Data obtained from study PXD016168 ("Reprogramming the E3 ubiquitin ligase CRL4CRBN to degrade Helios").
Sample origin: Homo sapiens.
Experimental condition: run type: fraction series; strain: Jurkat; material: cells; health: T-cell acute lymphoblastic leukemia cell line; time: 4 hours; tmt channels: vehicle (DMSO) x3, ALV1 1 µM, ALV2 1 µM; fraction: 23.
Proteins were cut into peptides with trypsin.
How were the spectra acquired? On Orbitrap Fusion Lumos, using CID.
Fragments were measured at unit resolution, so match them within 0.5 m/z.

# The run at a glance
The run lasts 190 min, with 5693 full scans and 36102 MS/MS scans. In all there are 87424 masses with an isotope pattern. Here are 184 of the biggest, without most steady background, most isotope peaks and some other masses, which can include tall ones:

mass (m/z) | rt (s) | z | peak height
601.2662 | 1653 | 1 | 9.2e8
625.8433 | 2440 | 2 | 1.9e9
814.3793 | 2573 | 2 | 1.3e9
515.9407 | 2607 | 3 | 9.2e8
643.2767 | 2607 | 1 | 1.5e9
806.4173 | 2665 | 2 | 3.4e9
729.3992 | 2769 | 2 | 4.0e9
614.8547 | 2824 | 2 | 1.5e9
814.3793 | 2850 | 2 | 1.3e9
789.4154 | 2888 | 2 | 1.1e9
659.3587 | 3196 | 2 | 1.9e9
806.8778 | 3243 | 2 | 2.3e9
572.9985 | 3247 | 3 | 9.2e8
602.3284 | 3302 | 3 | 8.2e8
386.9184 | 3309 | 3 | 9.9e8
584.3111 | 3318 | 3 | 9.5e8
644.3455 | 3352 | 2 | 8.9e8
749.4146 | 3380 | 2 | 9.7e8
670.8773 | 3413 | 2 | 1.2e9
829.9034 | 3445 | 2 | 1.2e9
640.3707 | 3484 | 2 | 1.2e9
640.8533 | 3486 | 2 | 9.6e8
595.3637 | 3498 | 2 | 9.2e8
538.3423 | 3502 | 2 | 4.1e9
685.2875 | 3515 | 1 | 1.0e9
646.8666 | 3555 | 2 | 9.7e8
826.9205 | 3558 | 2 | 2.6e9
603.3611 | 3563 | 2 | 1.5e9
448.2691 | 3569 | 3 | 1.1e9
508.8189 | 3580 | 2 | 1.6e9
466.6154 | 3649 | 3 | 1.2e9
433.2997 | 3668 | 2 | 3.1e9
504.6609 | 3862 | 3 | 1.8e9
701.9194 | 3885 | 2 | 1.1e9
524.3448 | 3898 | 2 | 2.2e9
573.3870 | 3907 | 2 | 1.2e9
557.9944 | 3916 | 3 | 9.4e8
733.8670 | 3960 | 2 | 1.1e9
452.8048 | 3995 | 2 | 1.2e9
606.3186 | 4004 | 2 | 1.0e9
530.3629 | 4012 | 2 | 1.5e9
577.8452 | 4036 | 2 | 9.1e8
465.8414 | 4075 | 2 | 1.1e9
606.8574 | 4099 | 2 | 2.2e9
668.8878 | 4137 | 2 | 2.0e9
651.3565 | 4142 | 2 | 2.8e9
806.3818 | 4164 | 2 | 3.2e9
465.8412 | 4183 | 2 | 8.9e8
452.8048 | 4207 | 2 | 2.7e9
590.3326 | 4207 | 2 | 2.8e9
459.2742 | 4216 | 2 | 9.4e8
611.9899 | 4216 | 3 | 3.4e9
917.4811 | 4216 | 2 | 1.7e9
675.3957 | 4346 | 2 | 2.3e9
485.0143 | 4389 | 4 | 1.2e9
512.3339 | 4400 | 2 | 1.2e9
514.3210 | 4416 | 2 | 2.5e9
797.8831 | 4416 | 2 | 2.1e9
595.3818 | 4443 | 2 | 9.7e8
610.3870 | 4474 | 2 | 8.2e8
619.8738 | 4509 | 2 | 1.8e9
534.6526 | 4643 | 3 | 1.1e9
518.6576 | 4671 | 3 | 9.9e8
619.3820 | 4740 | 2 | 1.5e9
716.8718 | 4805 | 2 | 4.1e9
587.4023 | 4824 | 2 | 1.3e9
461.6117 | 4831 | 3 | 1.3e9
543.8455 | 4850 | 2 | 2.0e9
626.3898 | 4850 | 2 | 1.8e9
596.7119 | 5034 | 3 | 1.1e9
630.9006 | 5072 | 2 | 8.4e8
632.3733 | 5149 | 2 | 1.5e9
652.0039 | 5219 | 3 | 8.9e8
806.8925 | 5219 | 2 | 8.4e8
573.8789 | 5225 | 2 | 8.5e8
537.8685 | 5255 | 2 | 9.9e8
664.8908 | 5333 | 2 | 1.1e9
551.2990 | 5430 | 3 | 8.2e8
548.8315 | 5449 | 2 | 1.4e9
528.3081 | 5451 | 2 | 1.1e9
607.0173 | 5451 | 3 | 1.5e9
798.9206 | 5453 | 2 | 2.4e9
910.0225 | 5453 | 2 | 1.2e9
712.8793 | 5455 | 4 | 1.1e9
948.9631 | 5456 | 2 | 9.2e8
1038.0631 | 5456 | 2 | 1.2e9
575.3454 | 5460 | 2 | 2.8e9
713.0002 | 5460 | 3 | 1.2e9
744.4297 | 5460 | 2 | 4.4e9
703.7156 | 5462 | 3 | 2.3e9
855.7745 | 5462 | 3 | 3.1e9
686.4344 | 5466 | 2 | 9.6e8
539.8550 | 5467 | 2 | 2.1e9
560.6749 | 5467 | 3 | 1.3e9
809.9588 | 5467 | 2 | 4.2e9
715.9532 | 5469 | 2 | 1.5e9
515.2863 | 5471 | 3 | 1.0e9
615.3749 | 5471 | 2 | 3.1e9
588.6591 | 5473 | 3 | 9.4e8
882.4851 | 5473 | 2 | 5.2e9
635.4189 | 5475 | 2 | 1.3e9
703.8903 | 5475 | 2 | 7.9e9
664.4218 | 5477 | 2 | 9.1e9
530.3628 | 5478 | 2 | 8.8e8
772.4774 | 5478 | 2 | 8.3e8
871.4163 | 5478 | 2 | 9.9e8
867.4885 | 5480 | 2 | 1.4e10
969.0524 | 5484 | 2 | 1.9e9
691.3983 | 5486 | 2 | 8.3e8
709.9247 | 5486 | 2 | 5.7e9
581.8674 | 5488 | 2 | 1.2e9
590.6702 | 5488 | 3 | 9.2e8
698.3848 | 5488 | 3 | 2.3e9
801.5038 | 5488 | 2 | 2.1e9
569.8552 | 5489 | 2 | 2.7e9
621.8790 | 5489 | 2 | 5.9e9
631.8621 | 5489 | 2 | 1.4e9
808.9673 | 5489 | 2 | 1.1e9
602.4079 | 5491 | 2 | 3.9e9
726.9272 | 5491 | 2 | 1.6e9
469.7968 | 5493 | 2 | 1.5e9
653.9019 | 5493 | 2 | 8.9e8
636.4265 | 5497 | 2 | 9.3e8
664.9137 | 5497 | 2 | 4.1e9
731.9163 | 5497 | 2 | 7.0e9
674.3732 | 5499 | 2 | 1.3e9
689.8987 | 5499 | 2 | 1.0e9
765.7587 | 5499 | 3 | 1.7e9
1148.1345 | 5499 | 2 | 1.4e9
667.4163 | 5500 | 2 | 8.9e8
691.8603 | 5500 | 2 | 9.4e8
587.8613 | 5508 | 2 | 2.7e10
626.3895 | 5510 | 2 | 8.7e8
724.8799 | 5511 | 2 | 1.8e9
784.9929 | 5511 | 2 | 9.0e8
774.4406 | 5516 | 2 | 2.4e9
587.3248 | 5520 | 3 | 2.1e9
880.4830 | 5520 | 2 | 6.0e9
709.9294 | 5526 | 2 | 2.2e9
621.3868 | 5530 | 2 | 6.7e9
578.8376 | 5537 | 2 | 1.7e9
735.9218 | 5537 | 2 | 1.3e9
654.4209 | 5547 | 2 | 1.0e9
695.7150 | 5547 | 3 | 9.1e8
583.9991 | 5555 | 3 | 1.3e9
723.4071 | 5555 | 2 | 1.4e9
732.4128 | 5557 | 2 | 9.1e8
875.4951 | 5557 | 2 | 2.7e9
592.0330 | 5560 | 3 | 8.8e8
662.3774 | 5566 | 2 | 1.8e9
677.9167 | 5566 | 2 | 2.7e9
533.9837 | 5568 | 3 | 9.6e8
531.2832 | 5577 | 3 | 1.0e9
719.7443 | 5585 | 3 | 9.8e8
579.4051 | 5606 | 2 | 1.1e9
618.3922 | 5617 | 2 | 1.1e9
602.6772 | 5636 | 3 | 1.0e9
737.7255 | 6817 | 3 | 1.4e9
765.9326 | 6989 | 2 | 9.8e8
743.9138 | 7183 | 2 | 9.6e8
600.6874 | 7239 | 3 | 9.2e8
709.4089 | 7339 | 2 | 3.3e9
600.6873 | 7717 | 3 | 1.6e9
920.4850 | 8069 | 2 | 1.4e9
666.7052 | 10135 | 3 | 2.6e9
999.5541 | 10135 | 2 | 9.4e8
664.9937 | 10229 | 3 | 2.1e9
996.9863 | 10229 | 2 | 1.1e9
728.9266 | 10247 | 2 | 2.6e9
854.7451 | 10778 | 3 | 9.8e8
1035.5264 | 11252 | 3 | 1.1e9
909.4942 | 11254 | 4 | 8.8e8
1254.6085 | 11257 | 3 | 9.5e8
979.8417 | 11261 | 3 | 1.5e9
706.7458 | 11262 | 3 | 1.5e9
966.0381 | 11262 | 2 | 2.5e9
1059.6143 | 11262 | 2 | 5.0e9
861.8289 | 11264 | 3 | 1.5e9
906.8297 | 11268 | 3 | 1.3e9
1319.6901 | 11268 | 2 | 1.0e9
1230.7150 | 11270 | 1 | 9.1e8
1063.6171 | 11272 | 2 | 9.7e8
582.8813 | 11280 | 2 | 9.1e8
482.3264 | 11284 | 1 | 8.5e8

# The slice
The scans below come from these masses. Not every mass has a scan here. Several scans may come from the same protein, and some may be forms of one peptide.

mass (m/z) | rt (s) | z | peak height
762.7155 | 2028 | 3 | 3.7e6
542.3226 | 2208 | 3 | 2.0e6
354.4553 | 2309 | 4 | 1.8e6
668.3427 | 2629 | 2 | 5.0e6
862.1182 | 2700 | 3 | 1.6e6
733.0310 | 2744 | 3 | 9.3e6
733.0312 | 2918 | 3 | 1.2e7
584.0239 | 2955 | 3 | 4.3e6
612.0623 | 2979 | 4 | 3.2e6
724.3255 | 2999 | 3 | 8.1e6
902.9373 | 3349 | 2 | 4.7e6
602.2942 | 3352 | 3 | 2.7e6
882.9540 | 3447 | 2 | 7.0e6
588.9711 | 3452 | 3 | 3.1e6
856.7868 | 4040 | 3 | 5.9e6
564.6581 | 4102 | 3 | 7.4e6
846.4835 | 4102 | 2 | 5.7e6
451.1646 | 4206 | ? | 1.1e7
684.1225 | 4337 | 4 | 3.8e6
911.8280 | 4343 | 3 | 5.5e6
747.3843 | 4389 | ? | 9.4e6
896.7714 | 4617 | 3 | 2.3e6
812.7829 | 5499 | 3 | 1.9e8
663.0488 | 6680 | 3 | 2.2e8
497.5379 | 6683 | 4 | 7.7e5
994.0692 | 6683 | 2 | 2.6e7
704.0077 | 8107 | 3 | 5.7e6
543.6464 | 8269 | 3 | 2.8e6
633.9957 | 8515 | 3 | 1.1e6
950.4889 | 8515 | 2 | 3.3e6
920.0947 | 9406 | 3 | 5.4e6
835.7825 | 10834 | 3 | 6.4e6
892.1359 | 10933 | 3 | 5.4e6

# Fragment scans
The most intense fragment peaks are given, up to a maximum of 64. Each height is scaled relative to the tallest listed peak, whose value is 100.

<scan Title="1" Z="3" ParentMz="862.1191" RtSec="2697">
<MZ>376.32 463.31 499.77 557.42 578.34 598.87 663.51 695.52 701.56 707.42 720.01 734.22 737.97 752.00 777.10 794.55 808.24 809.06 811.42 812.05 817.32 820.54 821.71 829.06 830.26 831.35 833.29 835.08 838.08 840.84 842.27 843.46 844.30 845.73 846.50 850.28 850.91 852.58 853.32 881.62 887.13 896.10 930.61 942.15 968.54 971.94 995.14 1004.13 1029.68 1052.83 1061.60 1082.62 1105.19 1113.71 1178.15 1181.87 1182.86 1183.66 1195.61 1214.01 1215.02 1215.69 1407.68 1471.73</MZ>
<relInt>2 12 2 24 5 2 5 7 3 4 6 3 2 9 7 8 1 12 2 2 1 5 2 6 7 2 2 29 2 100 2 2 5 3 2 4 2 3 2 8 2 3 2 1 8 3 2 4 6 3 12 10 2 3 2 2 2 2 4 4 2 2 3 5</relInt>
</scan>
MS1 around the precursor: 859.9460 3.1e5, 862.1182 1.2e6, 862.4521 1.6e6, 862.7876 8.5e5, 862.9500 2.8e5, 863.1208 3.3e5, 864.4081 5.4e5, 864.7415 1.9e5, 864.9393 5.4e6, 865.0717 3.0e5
Annotation:
  463.31 y2
  578.34 y3
  707.42 y4
  794.55 y5
  881.62 y6
  968.54 y7
  1082.62 y8
  1195.61 y9
  1471.73 y11
  701.56 b2
  1113.71 b6
  557.42 b6++
  695.52 b8++
  752.00 b9++
  809.06 b10++
  852.58 b11++
  896.10 b12++
  1004.13 b14++
  1061.60 b15++
  843.46 b11-H2O++
  887.13 b12-H2O++
Rank 1: [+229.1629]-NK[+229.1629]PLSDM[+15.9949]ELNSSSEDSK[+229.1629]
Reliability: confident

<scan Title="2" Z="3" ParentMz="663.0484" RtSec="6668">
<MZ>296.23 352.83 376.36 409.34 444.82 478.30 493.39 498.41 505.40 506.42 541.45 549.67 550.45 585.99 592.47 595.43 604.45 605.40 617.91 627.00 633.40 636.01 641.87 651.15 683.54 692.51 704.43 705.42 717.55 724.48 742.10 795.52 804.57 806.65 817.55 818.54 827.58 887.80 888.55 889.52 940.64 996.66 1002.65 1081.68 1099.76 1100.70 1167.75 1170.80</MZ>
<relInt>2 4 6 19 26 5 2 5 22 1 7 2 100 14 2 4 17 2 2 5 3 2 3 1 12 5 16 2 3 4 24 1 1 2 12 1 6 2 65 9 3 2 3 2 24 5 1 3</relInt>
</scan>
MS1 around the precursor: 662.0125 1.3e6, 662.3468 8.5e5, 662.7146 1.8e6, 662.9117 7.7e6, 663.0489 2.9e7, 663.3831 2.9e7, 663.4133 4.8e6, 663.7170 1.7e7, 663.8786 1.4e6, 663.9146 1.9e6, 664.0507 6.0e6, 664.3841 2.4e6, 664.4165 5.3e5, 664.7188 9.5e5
Annotation:
  376.36 y1
  505.40 y2
  604.45 y3
  717.55 y4
  804.57 y5
  1002.65 y7
  1099.76 y8
  550.45 y8++
  1170.80 y9
  585.99 y9++
  633.40 b5
  704.43 b6
  817.55 b7
  409.34 b7++
  888.55 b8
  444.82 b8++
  592.47 b11++
  692.51 b13++
  1081.68 y8-H2O
  541.45 y8-H2O++
  627.00 b12-H2O++
  683.54 b13-H2O++
  742.10 b14++ or y13++
  506.42 y2 iso1
  605.40 y3 iso1
  705.42 b6 iso1
  818.54 b7 iso1
  889.52 b8 iso1
  1100.70 y8 iso1
Rank 1: [+229.1629]-SMGGAAIAPPTSLVEK[+229.1629]
Reliability: confident

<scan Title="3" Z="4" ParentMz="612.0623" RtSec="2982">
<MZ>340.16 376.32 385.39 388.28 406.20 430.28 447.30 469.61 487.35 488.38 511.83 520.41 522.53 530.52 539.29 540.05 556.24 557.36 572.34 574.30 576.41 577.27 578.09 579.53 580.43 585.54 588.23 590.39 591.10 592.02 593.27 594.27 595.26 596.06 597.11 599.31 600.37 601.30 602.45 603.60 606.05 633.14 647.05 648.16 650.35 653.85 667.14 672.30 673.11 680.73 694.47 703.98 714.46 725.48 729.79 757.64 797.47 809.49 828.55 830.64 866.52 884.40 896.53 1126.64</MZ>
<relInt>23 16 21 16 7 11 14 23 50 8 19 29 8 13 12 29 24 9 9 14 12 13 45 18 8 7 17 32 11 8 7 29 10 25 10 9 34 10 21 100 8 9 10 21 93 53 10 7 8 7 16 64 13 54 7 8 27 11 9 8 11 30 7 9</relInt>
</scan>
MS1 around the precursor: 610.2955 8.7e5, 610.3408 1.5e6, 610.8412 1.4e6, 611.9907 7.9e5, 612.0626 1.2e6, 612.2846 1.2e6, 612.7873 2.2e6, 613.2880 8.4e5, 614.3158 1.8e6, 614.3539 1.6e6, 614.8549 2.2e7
Annotation:
  388.28 y3
  487.35 y4
  600.37 y5
  714.46 y6
  828.55 y7
  520.41 y9++
  577.27 y10++
  896.53 y15++
  430.28 b2
  590.39 b8++
  647.05 b9++
  703.98 b10++
  809.49 b12++
  866.52 b13++
  653.85 b15+++
  488.38 y4 iso1
  601.30 y5 iso1
Rank 1: [+229.1629]-AESHC[+57.0215]LDHINPNNNLVNVR
Reliability: confident

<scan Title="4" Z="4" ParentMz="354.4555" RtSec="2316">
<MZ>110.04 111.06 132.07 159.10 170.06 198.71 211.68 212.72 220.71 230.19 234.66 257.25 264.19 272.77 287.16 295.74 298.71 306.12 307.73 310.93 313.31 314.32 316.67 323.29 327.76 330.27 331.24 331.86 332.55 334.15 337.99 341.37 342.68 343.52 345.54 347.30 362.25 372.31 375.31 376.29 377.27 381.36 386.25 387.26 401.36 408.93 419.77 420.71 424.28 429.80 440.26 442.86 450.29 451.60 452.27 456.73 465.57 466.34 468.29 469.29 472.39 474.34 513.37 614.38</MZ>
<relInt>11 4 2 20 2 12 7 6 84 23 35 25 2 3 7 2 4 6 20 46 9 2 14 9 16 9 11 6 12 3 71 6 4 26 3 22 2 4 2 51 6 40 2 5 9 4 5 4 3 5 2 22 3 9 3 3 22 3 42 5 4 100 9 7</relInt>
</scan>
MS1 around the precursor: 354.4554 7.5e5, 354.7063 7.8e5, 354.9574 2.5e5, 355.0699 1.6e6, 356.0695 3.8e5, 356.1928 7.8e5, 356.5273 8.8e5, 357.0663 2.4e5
Annotation:
  376.29 y1
  513.37 y2
  257.25 y2++
  614.38 y3
  307.73 y3++
  381.36 y4++
  474.34 y5++
  316.67 y5+++
  331.24 b1
  468.29 b2
  234.66 b2++
  327.76 b3++
  401.36 b4++
  347.30 b6+++
  450.29 b2-H2O
  442.86 b5-H2O++
  440.26 a2
  110.04 Imm-H
  159.10 Imm-W
  377.27 y1 iso1
  469.29 b2 iso1
Rank 1: [+229.1629]-THWFTHK[+229.1629]
Reliability: confident

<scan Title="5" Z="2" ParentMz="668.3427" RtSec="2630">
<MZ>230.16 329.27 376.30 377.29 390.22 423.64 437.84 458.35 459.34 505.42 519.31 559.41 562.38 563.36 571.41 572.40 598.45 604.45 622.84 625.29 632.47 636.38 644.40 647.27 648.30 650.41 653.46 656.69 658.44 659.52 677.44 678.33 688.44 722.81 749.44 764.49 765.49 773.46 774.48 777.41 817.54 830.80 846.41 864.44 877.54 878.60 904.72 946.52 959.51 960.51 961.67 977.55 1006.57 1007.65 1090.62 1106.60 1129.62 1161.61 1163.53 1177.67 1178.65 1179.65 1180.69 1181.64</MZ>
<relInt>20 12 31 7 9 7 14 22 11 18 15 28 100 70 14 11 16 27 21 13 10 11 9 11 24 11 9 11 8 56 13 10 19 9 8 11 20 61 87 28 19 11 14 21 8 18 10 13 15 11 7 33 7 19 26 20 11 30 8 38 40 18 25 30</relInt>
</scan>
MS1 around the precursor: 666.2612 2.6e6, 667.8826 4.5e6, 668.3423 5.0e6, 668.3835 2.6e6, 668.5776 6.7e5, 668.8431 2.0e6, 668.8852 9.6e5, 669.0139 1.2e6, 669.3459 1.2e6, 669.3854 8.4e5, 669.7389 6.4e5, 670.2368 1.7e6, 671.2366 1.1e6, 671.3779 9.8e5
Annotation:
  559.41 y5
  688.44 y6
  817.54 y7
  946.52 y8
  390.22 b1
  519.31 b2
  648.30 b3
  777.41 b4
  864.44 b5
  977.55 b6
  1090.62 b7
  1161.61 b8
  846.41 b5-H2O
  959.51 b6-H2O
  749.44 a4
  659.52 precursor-H2O++
  960.51 b6-H2O iso1
Rank 1: [+229.1629]-C[+57.0215]EEESLLAR
Reliability: confident

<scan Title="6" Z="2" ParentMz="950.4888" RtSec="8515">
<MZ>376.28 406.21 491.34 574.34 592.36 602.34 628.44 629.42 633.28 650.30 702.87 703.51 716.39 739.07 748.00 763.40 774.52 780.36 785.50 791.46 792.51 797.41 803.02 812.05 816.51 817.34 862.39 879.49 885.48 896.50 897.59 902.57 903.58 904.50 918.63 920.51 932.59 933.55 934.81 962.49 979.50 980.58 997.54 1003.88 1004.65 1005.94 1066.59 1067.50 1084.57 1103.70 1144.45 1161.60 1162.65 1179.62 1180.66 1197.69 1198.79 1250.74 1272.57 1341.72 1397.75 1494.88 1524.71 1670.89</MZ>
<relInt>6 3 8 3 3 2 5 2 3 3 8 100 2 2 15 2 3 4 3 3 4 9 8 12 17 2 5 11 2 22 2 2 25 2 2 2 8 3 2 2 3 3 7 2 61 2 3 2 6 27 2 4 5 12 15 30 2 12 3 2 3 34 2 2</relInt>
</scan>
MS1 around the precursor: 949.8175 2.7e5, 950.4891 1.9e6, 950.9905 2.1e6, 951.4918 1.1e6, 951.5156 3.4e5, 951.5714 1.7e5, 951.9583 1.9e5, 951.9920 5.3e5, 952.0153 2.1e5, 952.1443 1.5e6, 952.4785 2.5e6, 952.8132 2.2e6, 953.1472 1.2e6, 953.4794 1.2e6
Annotation:
  376.28 y1
  491.34 y2
  703.51 y4
  816.51 y5
  903.58 y6
  1004.65 y7
  1103.70 y8
  1250.74 y9
  1397.75 y10
  1494.88 y11
  748.00 y11++
  812.05 y12++
  406.21 b3
  650.30 b5
  797.41 b6
  896.50 b7
  997.54 b8
  1084.57 b9
  1197.69 b10
  1524.71 b13
  885.48 y6-H2O
  803.02 y12-H2O++
  633.28 b5-NH3
  780.36 b6-NH3
  879.49 b7-NH3
  979.50 b8-H2O
  1066.59 b9-H2O
  1179.62 b10-H2O
  1180.66 b10-NH3
  817.34 y5 iso1
  897.59 b7 iso1
  904.50 y6 iso1
  1198.79 b10 iso1
Rank 1: YNQPFFVTSLPDDK[+229.1629]
Reliability: confident

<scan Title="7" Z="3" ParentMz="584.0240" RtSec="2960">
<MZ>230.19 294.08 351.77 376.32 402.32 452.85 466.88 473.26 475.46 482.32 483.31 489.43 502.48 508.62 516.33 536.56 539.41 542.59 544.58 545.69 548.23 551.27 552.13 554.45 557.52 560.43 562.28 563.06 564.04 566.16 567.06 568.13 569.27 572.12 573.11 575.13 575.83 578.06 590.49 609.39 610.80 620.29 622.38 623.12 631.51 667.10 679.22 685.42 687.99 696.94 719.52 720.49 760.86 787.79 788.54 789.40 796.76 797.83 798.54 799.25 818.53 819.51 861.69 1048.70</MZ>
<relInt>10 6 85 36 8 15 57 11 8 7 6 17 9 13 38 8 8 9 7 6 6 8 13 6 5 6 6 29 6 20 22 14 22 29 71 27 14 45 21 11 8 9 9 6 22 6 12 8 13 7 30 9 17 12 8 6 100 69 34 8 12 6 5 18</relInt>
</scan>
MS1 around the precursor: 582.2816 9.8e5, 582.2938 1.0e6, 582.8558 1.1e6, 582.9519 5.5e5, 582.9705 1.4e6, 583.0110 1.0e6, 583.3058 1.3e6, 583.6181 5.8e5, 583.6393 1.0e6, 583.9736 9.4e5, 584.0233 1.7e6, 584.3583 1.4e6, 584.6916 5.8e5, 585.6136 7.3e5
Annotation:
  376.32 y1
  489.43 y2
  590.49 y3
  719.52 y4
  818.53 y5
  1048.70 y7
  351.77 b2++
  402.32 b3++
  466.88 b4++
  516.33 b5++
  631.51 b7++
  687.99 b8++
  685.42 b2-NH3
  572.12 b6-H2O++
  622.38 b7-H2O++
  578.06 precursor-H2O+++
  720.49 y4 iso1
  819.51 y5 iso1
Rank 1: [+229.1629]-K[+229.1629]DTEVETLK[+229.1629]
Reliability: confident

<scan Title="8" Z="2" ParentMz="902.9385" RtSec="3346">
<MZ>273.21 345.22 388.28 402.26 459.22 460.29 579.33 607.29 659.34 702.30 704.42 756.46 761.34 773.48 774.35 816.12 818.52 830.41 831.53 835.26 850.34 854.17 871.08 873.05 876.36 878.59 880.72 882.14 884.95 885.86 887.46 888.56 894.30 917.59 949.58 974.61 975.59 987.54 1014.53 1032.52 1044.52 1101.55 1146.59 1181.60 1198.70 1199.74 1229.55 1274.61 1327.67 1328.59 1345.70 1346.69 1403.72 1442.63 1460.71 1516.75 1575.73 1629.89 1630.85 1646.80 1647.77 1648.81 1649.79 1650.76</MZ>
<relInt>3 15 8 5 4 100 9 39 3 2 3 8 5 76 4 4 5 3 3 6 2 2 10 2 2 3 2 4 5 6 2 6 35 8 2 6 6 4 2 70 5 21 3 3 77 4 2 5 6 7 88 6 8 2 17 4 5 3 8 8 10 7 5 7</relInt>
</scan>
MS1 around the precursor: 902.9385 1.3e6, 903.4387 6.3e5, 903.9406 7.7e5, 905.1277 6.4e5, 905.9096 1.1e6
Annotation:
  402.26 y3
  659.34 y5
  773.48 y6
  888.56 y7
  987.54 y8
  1044.52 y9
  1101.55 y10
  1198.70 y11
  1345.70 y12
  1460.71 y13
  345.22 b1
  460.29 b2
  607.29 b3
  704.42 b4
  761.34 b5
  818.52 b6
  917.59 b7
  1032.52 b8
  1146.59 b9
  1274.61 b10
  1403.72 b11
  1516.75 b12
  1630.85 b13
  756.46 y6-NH3
  1181.60 y11-NH3
  1327.67 y12-H2O
  1328.59 y12-NH3
  1442.63 y13-H2O
  1014.53 b8-H2O
  579.33 a3
  894.30 precursor-H2O++
  774.35 y6 iso1
  1199.74 y11 iso1
  1346.69 y12 iso1
Rank 1: [+229.1629]-DDFPGGVDNQELNR
Reliability: confident

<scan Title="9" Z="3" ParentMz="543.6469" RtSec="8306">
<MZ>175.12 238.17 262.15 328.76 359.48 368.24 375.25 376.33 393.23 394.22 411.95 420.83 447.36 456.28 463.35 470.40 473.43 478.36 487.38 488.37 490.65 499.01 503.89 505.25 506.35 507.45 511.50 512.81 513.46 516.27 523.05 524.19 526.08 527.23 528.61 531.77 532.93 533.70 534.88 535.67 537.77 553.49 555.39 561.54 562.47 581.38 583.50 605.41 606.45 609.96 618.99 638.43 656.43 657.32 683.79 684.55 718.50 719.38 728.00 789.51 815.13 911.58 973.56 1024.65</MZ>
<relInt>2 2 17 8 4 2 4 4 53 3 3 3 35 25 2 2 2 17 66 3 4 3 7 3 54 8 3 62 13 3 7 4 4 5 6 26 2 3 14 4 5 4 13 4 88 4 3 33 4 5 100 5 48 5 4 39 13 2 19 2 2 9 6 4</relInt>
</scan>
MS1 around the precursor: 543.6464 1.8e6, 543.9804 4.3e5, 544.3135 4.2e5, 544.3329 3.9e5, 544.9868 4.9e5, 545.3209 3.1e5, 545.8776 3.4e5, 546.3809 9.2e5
Annotation:
  175.12 y1
  262.15 y2
  393.23 y3
  506.35 y4
  605.41 y5
  718.50 y6
  789.51 y7
  973.56 y9
  487.38 y9++
  456.28 b2
  555.39 b3
  656.43 b4
  420.83 b6++
  911.58 b7
  1024.65 b8
  512.81 b8++
  562.47 b9++
  618.99 b10++
  684.55 b11++
  728.00 b12++
  375.25 y3-H2O
  478.36 y9-H2O++
  638.43 b4-H2O
  447.36 b7-H2O++
  609.96 b10-H2O++
  394.22 y3 iso1
  507.45 y4 iso1
  606.45 y5 iso1
  657.32 b4 iso1
  719.38 y6 iso1
Rank 1: [+229.1629]-EPVTPSALVLMSR
Reliability: confident

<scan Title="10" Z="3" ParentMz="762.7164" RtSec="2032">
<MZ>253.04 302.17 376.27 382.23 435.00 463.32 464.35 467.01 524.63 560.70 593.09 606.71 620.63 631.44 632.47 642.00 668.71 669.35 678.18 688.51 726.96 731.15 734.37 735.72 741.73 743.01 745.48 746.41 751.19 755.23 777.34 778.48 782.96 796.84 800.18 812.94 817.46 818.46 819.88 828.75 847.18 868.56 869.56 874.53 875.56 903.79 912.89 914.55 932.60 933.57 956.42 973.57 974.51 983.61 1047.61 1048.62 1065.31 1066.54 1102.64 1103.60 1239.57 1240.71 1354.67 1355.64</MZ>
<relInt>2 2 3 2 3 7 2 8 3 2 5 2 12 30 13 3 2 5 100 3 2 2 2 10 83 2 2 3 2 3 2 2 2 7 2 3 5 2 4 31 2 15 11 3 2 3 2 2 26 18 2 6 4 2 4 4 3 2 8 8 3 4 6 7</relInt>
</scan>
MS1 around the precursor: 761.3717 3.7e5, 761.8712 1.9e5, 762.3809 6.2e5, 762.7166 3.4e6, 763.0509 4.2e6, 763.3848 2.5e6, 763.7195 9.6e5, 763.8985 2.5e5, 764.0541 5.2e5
Annotation:
  376.27 y1
  463.32 y2
  631.44 y4
  778.48 y5
  932.60 y7
  467.01 y7++
  1047.61 y8
  593.09 y9++
  735.72 y12++
  800.18 y13++
  688.51 b4
  874.53 b6
  973.57 b7
  1102.64 b8
  1239.57 b9
  620.63 b9++
  1354.67 b10
  678.18 b10++
  828.75 b13++
  464.35 y2 iso1
  632.47 y4 iso1
  875.56 b6 iso1
  933.57 y7 iso1
  974.51 b7 iso1
Rank 1: [+229.1629]-ETVEEGVEHDPGM[+15.9949]PASK[+229.1629]
Reliability: confident

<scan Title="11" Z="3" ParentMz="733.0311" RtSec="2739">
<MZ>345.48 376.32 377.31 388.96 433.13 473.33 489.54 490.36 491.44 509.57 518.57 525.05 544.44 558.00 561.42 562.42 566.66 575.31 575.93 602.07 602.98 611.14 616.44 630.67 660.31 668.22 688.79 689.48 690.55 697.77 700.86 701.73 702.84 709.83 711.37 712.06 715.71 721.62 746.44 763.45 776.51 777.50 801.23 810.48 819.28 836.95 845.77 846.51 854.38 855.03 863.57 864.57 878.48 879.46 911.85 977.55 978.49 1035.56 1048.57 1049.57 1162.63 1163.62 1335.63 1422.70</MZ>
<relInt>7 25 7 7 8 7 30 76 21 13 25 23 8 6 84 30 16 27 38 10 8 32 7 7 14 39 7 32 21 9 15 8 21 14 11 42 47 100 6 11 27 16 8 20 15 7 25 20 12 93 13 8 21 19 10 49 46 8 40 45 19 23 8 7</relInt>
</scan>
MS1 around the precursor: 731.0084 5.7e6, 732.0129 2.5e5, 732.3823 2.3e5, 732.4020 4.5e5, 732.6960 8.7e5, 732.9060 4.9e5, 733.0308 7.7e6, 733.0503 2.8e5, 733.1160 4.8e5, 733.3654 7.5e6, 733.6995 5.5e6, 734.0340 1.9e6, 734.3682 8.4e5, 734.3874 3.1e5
Annotation:
  376.32 y1
  490.36 y2
  561.42 y3
  689.48 y4
  345.48 y4++
  776.51 y5
  388.96 y5++
  863.57 y6
  1035.56 y8
  518.57 y8++
  575.31 y9++
  611.14 y10++
  660.31 y11++
  616.44 b3
  763.45 b4
  878.48 b5
  977.55 b6
  489.54 b6++
  1048.57 b7
  525.05 b7++
  1162.63 b8
  668.22 b10++
  711.37 b11++
  819.28 b13++
  854.38 b14++
  473.33 y2-NH3
  544.44 y3-NH3
  846.51 y6-NH3
  602.07 y10-H2O++
  377.31 y1 iso1
  491.44 y2 iso1
  562.42 y3 iso1
  777.50 y5 iso1
  864.57 y6 iso1
Rank 1: [+229.1629]-QEEFDVANN[+0.9840]GSSQANK[+229.1629]
Reliability: probable
Other candidates: [+229.1629]-QEEFDVAN[+0.9840]NGSSQANK[+229.1629] - unlikely

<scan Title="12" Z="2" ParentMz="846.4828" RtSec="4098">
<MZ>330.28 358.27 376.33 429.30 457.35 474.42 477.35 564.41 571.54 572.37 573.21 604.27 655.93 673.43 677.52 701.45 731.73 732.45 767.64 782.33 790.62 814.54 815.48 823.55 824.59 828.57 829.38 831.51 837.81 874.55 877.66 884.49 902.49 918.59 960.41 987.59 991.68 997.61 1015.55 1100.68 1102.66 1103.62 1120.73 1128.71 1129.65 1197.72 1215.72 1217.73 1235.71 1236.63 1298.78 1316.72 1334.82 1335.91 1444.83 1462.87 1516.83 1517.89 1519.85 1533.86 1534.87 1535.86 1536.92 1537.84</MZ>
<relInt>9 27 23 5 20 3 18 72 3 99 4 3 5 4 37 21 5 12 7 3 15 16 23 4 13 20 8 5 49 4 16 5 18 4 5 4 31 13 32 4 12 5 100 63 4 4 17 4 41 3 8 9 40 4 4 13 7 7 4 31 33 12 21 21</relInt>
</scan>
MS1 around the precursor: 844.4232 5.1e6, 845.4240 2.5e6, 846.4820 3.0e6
Annotation:
  376.33 y1
  477.35 y2
  564.41 y3
  677.52 y4
  790.62 y5
  877.66 y6
  991.68 y7
  1120.73 y8
  1235.71 y9
  1334.82 y10
  358.27 b1
  457.35 b2
  572.37 b3
  701.45 b4
  815.48 b5
  902.49 b6
  1015.55 b7
  1128.71 b8
  1215.72 b9
  1316.72 b10
  1102.66 y8-H2O
  1217.73 y9-H2O
  884.49 b6-H2O
  997.61 b7-H2O
  1197.72 b9-H2O
  1298.78 b10-H2O
  330.28 a1
  429.30 a2
  673.43 a4
  874.55 a6
  987.59 a7
  1100.68 a8
  837.81 precursor-H2O++
  573.21 b3 iso1
  1129.65 b8 iso1
  1236.63 y9 iso1
  1335.91 y10 iso1
Rank 1: [+229.1629]-QVDENSLISTK[+229.1629]
Reliability: confident

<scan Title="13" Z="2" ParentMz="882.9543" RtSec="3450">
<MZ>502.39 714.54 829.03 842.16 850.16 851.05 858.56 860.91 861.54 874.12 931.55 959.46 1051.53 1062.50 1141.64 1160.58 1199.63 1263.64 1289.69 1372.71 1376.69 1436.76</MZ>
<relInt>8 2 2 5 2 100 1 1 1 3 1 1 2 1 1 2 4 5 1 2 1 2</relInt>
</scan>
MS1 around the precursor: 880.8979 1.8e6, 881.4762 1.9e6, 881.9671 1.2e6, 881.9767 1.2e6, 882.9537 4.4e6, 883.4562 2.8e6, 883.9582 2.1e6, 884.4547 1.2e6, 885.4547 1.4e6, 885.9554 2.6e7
Annotation:
  502.39 y4
  1051.53 b8
  1263.64 b10
  1376.69 b11
  874.12 precursor-H2O++
Rank 1: [+229.1629]-VM[+15.9949]ENSSGTPDILTR
Reliability: probable

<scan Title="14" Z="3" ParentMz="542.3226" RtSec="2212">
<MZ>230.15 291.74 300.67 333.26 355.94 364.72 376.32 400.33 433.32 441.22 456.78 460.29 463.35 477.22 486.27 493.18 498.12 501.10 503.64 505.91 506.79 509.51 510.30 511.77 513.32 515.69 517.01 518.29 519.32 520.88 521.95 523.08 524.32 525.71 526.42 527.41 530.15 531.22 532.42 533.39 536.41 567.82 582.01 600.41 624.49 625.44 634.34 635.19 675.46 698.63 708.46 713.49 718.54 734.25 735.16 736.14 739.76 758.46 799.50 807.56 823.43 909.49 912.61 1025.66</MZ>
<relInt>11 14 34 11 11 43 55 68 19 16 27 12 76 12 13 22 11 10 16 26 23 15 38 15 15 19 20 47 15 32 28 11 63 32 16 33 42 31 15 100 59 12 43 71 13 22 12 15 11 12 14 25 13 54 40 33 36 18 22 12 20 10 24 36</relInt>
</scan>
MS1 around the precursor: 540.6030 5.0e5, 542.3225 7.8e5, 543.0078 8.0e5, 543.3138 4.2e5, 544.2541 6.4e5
Annotation:
  376.32 y1
  463.35 y2
  713.49 y4
  486.27 b4
  364.72 b6++
  799.50 b7
  400.33 b7++
  912.61 b8
  456.78 b8++
  582.01 b10++
  625.44 b11++
  355.94 b6-H2O++
  513.32 y7++ or b9++
  600.41 y3 or b5
  1025.66 y7 or b9
  536.41 precursor-H2O+++
Rank 1: [+229.1629]-GGAANQALLHSK[+229.1629]
Reliability: confident

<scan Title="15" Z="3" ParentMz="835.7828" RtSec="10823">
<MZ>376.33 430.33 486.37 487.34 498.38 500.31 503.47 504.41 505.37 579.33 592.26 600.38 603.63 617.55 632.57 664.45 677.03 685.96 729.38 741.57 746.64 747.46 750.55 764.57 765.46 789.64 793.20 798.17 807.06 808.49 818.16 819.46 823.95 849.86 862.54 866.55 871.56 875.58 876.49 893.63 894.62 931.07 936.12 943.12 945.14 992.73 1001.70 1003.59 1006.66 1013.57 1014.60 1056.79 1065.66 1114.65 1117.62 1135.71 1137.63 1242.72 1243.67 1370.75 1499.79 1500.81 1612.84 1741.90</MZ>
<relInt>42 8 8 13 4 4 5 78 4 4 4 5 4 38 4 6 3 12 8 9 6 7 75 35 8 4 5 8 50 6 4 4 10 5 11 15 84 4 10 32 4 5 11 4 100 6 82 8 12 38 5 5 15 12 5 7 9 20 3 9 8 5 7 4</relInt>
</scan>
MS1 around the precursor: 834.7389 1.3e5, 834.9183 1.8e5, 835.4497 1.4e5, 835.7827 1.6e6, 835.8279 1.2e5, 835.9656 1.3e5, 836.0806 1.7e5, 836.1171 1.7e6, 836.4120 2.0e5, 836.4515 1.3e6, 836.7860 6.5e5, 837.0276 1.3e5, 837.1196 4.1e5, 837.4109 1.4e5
Annotation:
  376.33 y1
  504.41 y2
  617.55 y3
  764.57 y4
  893.63 y5
  1006.66 y6
  1135.71 y7
  632.57 y8++
  430.33 b2
  664.45 b4
  866.55 b6
  1013.57 b7
  1114.65 b8
  1242.72 b9
  1370.75 b10
  685.96 b10++
  1499.79 b11
  750.55 b11++
  1612.84 b12
  807.06 b12++
  1741.90 b13
  945.14 b14++
  1001.70 b15++
  1065.66 b16++
  486.37 y2-H2O
  487.34 y2-NH3
  600.38 y3-NH3
  746.64 y4-H2O
  875.58 y5-H2O
  876.49 y5-NH3
  677.03 b10-H2O++
  741.57 b11-H2O++
  798.17 b12-H2O++
  936.12 b14-H2O++
  992.73 b15-H2O++
  1056.79 b16-H2O++
  505.37 y2 iso1
  894.62 y5 iso1
  1014.60 b7 iso1
  1243.67 b9 iso1
  1500.81 b11 iso1
Rank 1: [+229.1629]-SISM[+15.9949]TTFTQQEIEFLQK[+229.1629]
Reliability: confident

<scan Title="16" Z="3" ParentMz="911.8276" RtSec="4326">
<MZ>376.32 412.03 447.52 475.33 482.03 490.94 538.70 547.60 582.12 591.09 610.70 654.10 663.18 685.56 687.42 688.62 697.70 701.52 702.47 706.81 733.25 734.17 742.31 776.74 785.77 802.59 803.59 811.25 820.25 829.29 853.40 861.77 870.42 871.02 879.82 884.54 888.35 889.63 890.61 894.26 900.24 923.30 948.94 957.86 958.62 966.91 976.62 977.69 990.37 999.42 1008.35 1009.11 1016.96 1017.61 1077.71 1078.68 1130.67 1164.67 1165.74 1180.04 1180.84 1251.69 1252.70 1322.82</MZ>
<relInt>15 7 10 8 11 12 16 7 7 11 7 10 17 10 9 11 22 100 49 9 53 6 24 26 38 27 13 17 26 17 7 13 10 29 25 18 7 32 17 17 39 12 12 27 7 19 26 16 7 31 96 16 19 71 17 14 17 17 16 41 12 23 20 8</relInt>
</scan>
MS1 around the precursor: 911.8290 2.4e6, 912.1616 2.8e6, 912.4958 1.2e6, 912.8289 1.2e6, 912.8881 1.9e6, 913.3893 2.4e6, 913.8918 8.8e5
Annotation:
  376.32 y1
  475.33 y2
  701.52 y4
  802.59 y5
  889.63 y6
  976.62 y7
  1077.71 y8
  1164.67 y9
  1251.69 y10
  1322.82 y11
  685.56 b5
  412.03 b6++
  447.52 b7++
  490.94 b8++
  547.60 b9++
  591.09 b10++
  663.18 b12++
  742.31 b14++
  785.77 b15++
  829.29 b16++
  879.82 b17++
  923.30 b18++
  966.91 b19++
  1180.04 b23++
  654.10 b12-H2O++
  697.70 b13-H2O++
  733.25 b14-H2O++
  1008.35 b20-H2O++
  702.47 y4 iso1
  803.59 y5 iso1
  890.61 y6 iso1
  977.69 y7 iso1
  1078.68 y8 iso1
  1252.70 y10 iso1
Rank 1: [+229.1629]-VVASVHASISGSSASSTSSTPEVK[+229.1629]
Reliability: confident

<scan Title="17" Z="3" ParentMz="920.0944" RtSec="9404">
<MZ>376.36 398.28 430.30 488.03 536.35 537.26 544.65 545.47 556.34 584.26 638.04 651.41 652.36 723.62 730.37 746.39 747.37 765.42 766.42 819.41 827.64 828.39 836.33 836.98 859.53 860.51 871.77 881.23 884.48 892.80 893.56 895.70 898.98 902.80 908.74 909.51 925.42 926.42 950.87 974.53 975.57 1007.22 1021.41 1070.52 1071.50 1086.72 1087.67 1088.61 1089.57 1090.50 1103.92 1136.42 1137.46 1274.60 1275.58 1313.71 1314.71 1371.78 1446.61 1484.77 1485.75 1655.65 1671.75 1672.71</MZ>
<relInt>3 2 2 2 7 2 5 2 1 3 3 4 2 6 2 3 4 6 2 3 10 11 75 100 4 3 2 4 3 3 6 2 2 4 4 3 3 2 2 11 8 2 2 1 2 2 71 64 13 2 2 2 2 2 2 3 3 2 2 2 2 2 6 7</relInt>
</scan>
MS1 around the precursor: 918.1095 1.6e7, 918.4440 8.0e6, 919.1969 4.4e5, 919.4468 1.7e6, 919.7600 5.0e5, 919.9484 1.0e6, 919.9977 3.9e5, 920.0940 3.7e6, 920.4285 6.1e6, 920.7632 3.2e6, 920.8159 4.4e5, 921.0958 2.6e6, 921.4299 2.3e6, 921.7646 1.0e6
Annotation:
  376.36 y1
  536.35 y2
  651.41 y3
  765.42 y4
  925.42 y5
  1274.60 y7
  638.04 y7++
  723.62 y9++
  1671.75 y11
  1007.22 y14++
  746.39 b4
  859.53 b5
  974.53 b6
  1087.67 b7
  1313.71 b9
  1484.77 b11
  747.37 y4-H2O
  908.74 b13-H2O++
  827.64 y11-H2O++ or b12-NH3++
  836.33 y11++ or b12++
  537.26 y2 iso1
  652.36 y3 iso1
  766.42 y4 iso1
  860.51 b5 iso1
  926.42 y5 iso1
  975.57 b6 iso1
  1275.58 y7 iso1
  1672.71 y11 iso1
Rank 1: [+229.1629]-EC[+57.0215]LNIDIPEGNWYC[+57.0215]NDC[+57.0215]K[+229.1629]
Reliability: confident

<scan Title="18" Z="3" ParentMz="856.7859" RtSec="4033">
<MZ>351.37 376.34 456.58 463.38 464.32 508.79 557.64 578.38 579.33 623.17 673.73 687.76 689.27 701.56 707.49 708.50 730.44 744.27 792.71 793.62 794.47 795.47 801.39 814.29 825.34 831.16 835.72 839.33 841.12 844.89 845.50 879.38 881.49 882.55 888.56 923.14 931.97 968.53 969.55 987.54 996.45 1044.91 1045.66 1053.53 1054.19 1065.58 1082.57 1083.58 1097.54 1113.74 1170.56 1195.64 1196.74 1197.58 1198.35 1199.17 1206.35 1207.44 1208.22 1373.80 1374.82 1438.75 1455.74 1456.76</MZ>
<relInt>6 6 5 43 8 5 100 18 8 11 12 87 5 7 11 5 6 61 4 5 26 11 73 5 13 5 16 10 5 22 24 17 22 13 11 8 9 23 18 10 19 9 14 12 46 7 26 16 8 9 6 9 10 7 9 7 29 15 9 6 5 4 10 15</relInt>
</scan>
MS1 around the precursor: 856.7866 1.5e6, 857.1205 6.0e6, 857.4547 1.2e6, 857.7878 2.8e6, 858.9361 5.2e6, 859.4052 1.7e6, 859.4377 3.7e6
Compared with scan 1, the neutral mass is about 16.00 Da lighter. Shared peaks include that scan's y2, y3, y4, y5, y6, y7, y8 and y9. Moved by the same mass, divided by the ion's charge: scan 1's b8++ to 687.76, b9++ to 744.27, b10++ to 801.39, b11++ to 844.89, b14++ to 996.45.
Annotation:
  376.34 y1
  463.38 y2
  578.38 y3
  707.49 y4
  794.47 y5
  881.49 y6
  968.53 y7
  1082.57 y8
  1195.64 y9
  1455.74 y11
  701.56 b2
  351.37 b2++
  456.58 b4++
  1113.74 b6
  557.64 b6++
  623.17 b7++
  1373.80 b8
  687.76 b8++
  744.27 b9++
  801.39 b10++
  844.89 b11++
  931.97 b13++
  996.45 b14++
  1053.53 b15++
  1065.58 y8-NH3
  1438.75 y11-NH3
  835.72 b11-H2O++
  464.32 y2 iso1
  579.33 y3 iso1
  708.50 y4 iso1
  795.47 y5 iso1
  882.55 y6 iso1
  969.55 y7 iso1
  1083.58 y8 iso1
  1374.82 b8 iso1
Rank 1: [+229.1629]-NK[+229.1629]PLSDMELNSSSEDSK[+229.1629]
Reliability: confident

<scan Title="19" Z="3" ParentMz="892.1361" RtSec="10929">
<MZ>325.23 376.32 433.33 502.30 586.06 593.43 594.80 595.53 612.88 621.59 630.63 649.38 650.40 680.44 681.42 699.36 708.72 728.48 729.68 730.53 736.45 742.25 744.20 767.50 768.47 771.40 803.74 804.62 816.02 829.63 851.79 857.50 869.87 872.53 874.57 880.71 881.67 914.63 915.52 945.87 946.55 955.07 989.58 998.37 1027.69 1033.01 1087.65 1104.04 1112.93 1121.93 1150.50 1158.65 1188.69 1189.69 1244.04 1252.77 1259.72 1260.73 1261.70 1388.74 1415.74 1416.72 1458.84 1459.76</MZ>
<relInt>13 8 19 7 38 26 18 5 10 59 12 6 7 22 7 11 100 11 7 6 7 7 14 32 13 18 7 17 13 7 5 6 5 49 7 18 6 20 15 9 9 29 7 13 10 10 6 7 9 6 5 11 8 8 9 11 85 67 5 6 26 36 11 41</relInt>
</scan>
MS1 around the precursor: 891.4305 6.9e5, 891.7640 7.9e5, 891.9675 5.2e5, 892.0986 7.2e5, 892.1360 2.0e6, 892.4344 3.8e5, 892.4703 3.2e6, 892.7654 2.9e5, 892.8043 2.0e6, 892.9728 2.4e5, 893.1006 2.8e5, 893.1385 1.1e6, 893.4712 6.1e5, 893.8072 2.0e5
Annotation:
  376.32 y1
  433.33 y2
  593.43 y3
  680.44 y4
  767.50 y5
  1027.69 y7
  1415.74 y11
  708.72 y11++
  744.20 y12++
  851.79 y14++
  728.48 b5
  829.63 b6
  1087.65 b9
  1188.69 b10
  1259.72 b11
  630.63 b11++
  998.37 b18++
  621.59 b11-H2O++
  914.63 y6 or y16-H2O++
  681.42 y4 iso1
  768.47 y5 iso1
  1260.73 b11 iso1
Rank 1: [+229.1629]-IANSLTGSNTAPGSFLFSSC[+57.0215]GK[+229.1629]
Reliability: confident

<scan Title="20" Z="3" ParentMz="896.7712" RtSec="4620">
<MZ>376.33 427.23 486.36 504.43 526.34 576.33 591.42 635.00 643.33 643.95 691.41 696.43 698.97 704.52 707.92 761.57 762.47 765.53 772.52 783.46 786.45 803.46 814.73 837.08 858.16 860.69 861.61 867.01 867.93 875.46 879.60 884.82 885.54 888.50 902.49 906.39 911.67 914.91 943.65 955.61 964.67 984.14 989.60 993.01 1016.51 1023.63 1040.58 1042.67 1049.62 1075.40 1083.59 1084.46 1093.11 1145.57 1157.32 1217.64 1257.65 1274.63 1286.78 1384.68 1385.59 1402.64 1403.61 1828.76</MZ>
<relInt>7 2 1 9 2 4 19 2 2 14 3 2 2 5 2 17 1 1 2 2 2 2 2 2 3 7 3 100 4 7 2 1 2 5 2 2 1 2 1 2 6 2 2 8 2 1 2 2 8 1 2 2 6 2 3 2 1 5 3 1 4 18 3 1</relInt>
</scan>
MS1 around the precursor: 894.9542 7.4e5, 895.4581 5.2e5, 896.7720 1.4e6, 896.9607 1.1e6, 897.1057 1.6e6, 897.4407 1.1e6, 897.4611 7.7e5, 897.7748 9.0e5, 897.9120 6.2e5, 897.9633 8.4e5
Annotation:
  376.33 y1
  504.43 y2
  591.42 y3
  704.52 y4
  761.57 y5
  860.69 y6
  1286.78 y10
  643.95 y10++
  707.92 y11++
  643.33 b6
  902.49 b8
  1016.51 b9
  1145.57 b10
  1274.63 b11
  1402.64 b12
  914.91 b16++
  964.67 b17++
  993.01 b18++
  1049.62 b19++
  1093.11 b20++
  1157.32 b21++
  698.97 y11-H2O++
  1385.59 b12-NH3
  955.61 b17-H2O++
  762.47 y5 iso1
  861.61 y6 iso1
  1403.61 b12 iso1
Rank 1: LDVNSNC[+57.0215]VNEEQPEAEVGISQK[+229.1629]
Reliability: confident

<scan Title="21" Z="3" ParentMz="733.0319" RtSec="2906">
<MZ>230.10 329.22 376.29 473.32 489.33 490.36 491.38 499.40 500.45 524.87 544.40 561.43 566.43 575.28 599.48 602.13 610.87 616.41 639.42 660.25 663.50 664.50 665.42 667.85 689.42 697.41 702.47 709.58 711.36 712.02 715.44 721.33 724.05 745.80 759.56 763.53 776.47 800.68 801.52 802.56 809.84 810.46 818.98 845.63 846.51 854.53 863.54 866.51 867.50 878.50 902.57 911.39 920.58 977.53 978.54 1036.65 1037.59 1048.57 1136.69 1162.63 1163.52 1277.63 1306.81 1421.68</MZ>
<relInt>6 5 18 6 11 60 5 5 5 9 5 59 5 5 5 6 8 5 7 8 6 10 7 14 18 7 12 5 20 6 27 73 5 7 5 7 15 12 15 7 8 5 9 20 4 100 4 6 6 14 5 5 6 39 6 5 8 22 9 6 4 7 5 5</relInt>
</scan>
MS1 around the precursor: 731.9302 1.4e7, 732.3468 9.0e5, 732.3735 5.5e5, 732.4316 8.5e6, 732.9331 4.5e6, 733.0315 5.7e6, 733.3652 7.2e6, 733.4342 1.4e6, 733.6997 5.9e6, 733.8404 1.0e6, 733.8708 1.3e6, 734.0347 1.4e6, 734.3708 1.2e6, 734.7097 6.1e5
Same precursor as scan 11, but 3 min later. Shared peaks include that scan's y1, y2, y3, y4, y5, y6, y9++ and y10++.
Annotation:
  376.29 y1
  490.36 y2
  561.43 y3
  689.42 y4
  776.47 y5
  863.54 y6
  575.28 y9++
  610.87 y10++
  616.41 b3
  763.53 b4
  878.50 b5
  977.53 b6
  489.33 b6++
  1048.57 b7
  524.87 b7++
  1162.63 b8
  1277.63 b9
  639.42 b9++
  667.85 b10++
  1421.68 b11
  711.36 b11++
  818.98 b13++
  854.53 b14++
  473.32 y2-NH3
  544.40 y3-NH3
  566.43 y9-H2O++
  702.47 b11-H2O++
  845.63 b14-H2O++ or y6-H2O
  491.38 y2 iso1
  978.54 b6 iso1
  1163.52 b8 iso1
Rank 1: [+229.1629]-QEEFDVANN[+0.9840]GSSQANK[+229.1629]
Reliability: likely
Other candidates: [+229.1629]-QEEFDVAN[+0.9840]NGSSQANK[+229.1629] - unlikely

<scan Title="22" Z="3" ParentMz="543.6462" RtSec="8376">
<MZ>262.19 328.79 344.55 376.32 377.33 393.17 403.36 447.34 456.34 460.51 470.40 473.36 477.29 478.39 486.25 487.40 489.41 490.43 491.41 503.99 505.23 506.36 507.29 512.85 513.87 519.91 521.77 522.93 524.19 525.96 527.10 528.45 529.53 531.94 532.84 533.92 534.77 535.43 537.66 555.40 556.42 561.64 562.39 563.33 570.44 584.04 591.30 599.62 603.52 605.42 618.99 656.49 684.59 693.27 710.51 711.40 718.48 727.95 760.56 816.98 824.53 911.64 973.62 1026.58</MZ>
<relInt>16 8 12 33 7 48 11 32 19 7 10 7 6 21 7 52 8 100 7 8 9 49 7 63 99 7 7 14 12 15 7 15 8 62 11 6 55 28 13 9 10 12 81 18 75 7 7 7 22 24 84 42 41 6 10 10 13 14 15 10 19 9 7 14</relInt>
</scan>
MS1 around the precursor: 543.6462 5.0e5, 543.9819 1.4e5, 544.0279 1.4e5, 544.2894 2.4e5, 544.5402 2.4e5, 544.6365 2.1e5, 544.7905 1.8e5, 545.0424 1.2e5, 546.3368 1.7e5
The same precursor as scan 9. Shared peaks include scan 9's b12++, y2, y3, y4, y5, y6, y9 and y9++.
Annotation:
  262.19 y2
  393.17 y3
  506.36 y4
  605.42 y5
  718.48 y6
  973.62 y9
  487.40 y9++
  456.34 b2
  555.40 b3
  656.49 b4
  911.64 b7
  512.85 b8++
  562.39 b9++
  618.99 b10++
  684.59 b11++
  727.95 b12++
  478.39 y9-H2O++
  447.34 b7-H2O++
  503.99 b8-H2O++
  507.29 y4 iso1
Rank 1: [+229.1629]-EPVTPSALVLMSR
Reliability: confident

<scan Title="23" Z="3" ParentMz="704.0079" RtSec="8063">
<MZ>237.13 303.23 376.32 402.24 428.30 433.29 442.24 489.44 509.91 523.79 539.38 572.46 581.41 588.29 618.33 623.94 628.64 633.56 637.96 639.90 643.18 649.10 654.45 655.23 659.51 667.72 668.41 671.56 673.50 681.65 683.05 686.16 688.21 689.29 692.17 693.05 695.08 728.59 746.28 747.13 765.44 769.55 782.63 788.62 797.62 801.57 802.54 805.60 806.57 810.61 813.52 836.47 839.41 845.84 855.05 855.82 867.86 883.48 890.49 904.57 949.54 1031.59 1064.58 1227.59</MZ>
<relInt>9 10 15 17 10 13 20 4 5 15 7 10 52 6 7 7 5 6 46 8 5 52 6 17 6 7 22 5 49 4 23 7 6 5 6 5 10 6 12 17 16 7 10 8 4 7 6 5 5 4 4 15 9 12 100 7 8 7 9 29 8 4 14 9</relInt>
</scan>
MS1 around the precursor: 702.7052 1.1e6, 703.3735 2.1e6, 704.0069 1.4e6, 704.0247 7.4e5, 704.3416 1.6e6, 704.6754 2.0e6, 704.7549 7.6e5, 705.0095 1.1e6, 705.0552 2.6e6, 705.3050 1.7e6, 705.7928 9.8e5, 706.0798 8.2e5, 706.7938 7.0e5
Annotation:
  303.23 y2
  402.24 y3
  618.33 y5
  765.44 y6
  836.47 y7
  949.54 y8
  1064.58 y9
  1227.59 y10
  683.05 y11++
  659.51 b4
  883.48 b6
  442.24 b6++
  581.41 b8++
  637.96 b9++
  673.50 b10++
  747.13 b11++
  797.62 b12++
  855.05 b13++
  904.57 b14++
  649.10 b15+++
  523.79 b7++ or y9-H2O++
  572.46 b3 or b8-H2O++
Rank 1: [+229.1629]-VNESSHYDLAFTDVHF
Reliability: confident

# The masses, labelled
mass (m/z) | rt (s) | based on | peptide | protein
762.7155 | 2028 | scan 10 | [+229.1629]-ETVEEGVEHDPGM[+15.9949]PASK[+229.1629] | NSD1
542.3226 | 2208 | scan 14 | [+229.1629]-GGAANQALLHSK[+229.1629] | NSD1
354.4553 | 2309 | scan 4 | [+229.1629]-THWFTHK[+229.1629] | ANKMY2
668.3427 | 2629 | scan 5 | [+229.1629]-C[+57.0215]EEESLLAR | NSD1
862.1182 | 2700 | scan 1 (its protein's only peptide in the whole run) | [+229.1629]-NK[+229.1629]PLSDM[+15.9949]ELNSSSEDSK[+229.1629] | ZNF609 (rests on one peptide)
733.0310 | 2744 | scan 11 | [+229.1629]-QEEFDVANN[+0.9840]GSSQANK[+229.1629] (site uncertain) | TPP2
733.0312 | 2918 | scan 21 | [+229.1629]-QEEFDVANN[+0.9840]GSSQANK[+229.1629] (site uncertain) | TPP2
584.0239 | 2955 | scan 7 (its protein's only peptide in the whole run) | [+229.1629]-K[+229.1629]DTEVETLK[+229.1629] | ZWILCH (rests on one peptide)
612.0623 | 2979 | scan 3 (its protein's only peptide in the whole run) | [+229.1629]-AESHC[+57.0215]LDHINPNNNLVNVR | CASZ1 (rests on one peptide)
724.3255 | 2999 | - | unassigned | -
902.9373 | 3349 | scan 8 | [+229.1629]-DDFPGGVDNQELNR | CHD7
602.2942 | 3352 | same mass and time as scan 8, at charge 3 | [+229.1629]-DDFPGGVDNQELNR | CHD7
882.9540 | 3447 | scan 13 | [+229.1629]-VM[+15.9949]ENSSGTPDILTR | AURKB
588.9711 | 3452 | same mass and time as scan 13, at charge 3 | [+229.1629]-VM[+15.9949]ENSSGTPDILTR | AURKB
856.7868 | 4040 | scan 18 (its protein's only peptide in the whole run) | [+229.1629]-NK[+229.1629]PLSDMELNSSSEDSK[+229.1629] | ZNF609 (rests on one peptide)
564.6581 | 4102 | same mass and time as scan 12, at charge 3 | [+229.1629]-QVDENSLISTK[+229.1629] | NSD1
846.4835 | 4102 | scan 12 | [+229.1629]-QVDENSLISTK[+229.1629] | NSD1
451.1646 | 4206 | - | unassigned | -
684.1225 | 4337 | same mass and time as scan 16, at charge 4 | [+229.1629]-VVASVHASISGSSASSTSSTPEVK[+229.1629] | AGFG1
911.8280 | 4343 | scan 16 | [+229.1629]-VVASVHASISGSSASSTSSTPEVK[+229.1629] | AGFG1
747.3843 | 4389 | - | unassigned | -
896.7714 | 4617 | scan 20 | LDVNSNC[+57.0215]VNEEQPEAEVGISQK[+229.1629] | ANKMY2
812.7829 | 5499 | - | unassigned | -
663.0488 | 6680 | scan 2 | [+229.1629]-SMGGAAIAPPTSLVEK[+229.1629] | RBM17
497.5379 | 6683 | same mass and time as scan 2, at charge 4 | [+229.1629]-SMGGAAIAPPTSLVEK[+229.1629] | RBM17
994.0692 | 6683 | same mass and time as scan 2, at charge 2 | [+229.1629]-SMGGAAIAPPTSLVEK[+229.1629] | RBM17
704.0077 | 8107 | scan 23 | [+229.1629]-VNESSHYDLAFTDVHF | TPP2
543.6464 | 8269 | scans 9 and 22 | [+229.1629]-EPVTPSALVLMSR | AURKB
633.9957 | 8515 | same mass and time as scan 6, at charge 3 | YNQPFFVTSLPDDK[+229.1629] | TPP2
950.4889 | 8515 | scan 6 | YNQPFFVTSLPDDK[+229.1629] | TPP2
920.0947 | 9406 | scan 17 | [+229.1629]-EC[+57.0215]LNIDIPEGNWYC[+57.0215]NDC[+57.0215]K[+229.1629] | NSD1
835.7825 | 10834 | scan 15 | [+229.1629]-SISM[+15.9949]TTFTQQEIEFLQK[+229.1629] | AGFG1
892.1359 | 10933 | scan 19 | [+229.1629]-IANSLTGSNTAPGSFLFSSC[+57.0215]GK[+229.1629] | NSD1

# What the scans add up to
- Scans 4 and 20: 2 peptides of Ankyrin repeat and MYND domain-containing protein 2 (ANKMY2, Q8IV38). These scans cover residues 348-354 and 384-405 of its 441 residues.
- Scans 5, 10, 12, 14, 17 and 19: 6 peptides of Histone-lysine N-methyltransferase, H3 lysine-36 specific (NSD1, Q96L73). These scans cover residues 554-575, 770-781, 1312-1320, 1329-1339, 1513-1529 and 1732-1749 of its 2696 residues.
- Scans 6, 11, 21 and 23: 3 peptides of Tripeptidyl-peptidase 2 (TPP2, P29144). These scans cover residues 153-168, 639-654 and 945-958 of its 1249 residues.
- Scans 9, 13 and 22: 2 peptides of Aurora kinase B (AURKB, Q96GD4). These scans cover residues 32-44 and 57-70 of its 344 residues.
- Scans 15 and 16: 2 peptides of Arf-GAP domain and FG repeat-containing protein 1 (AGFG1, P52594). These scans cover residues 67-83 and 135-158 of its 562 residues.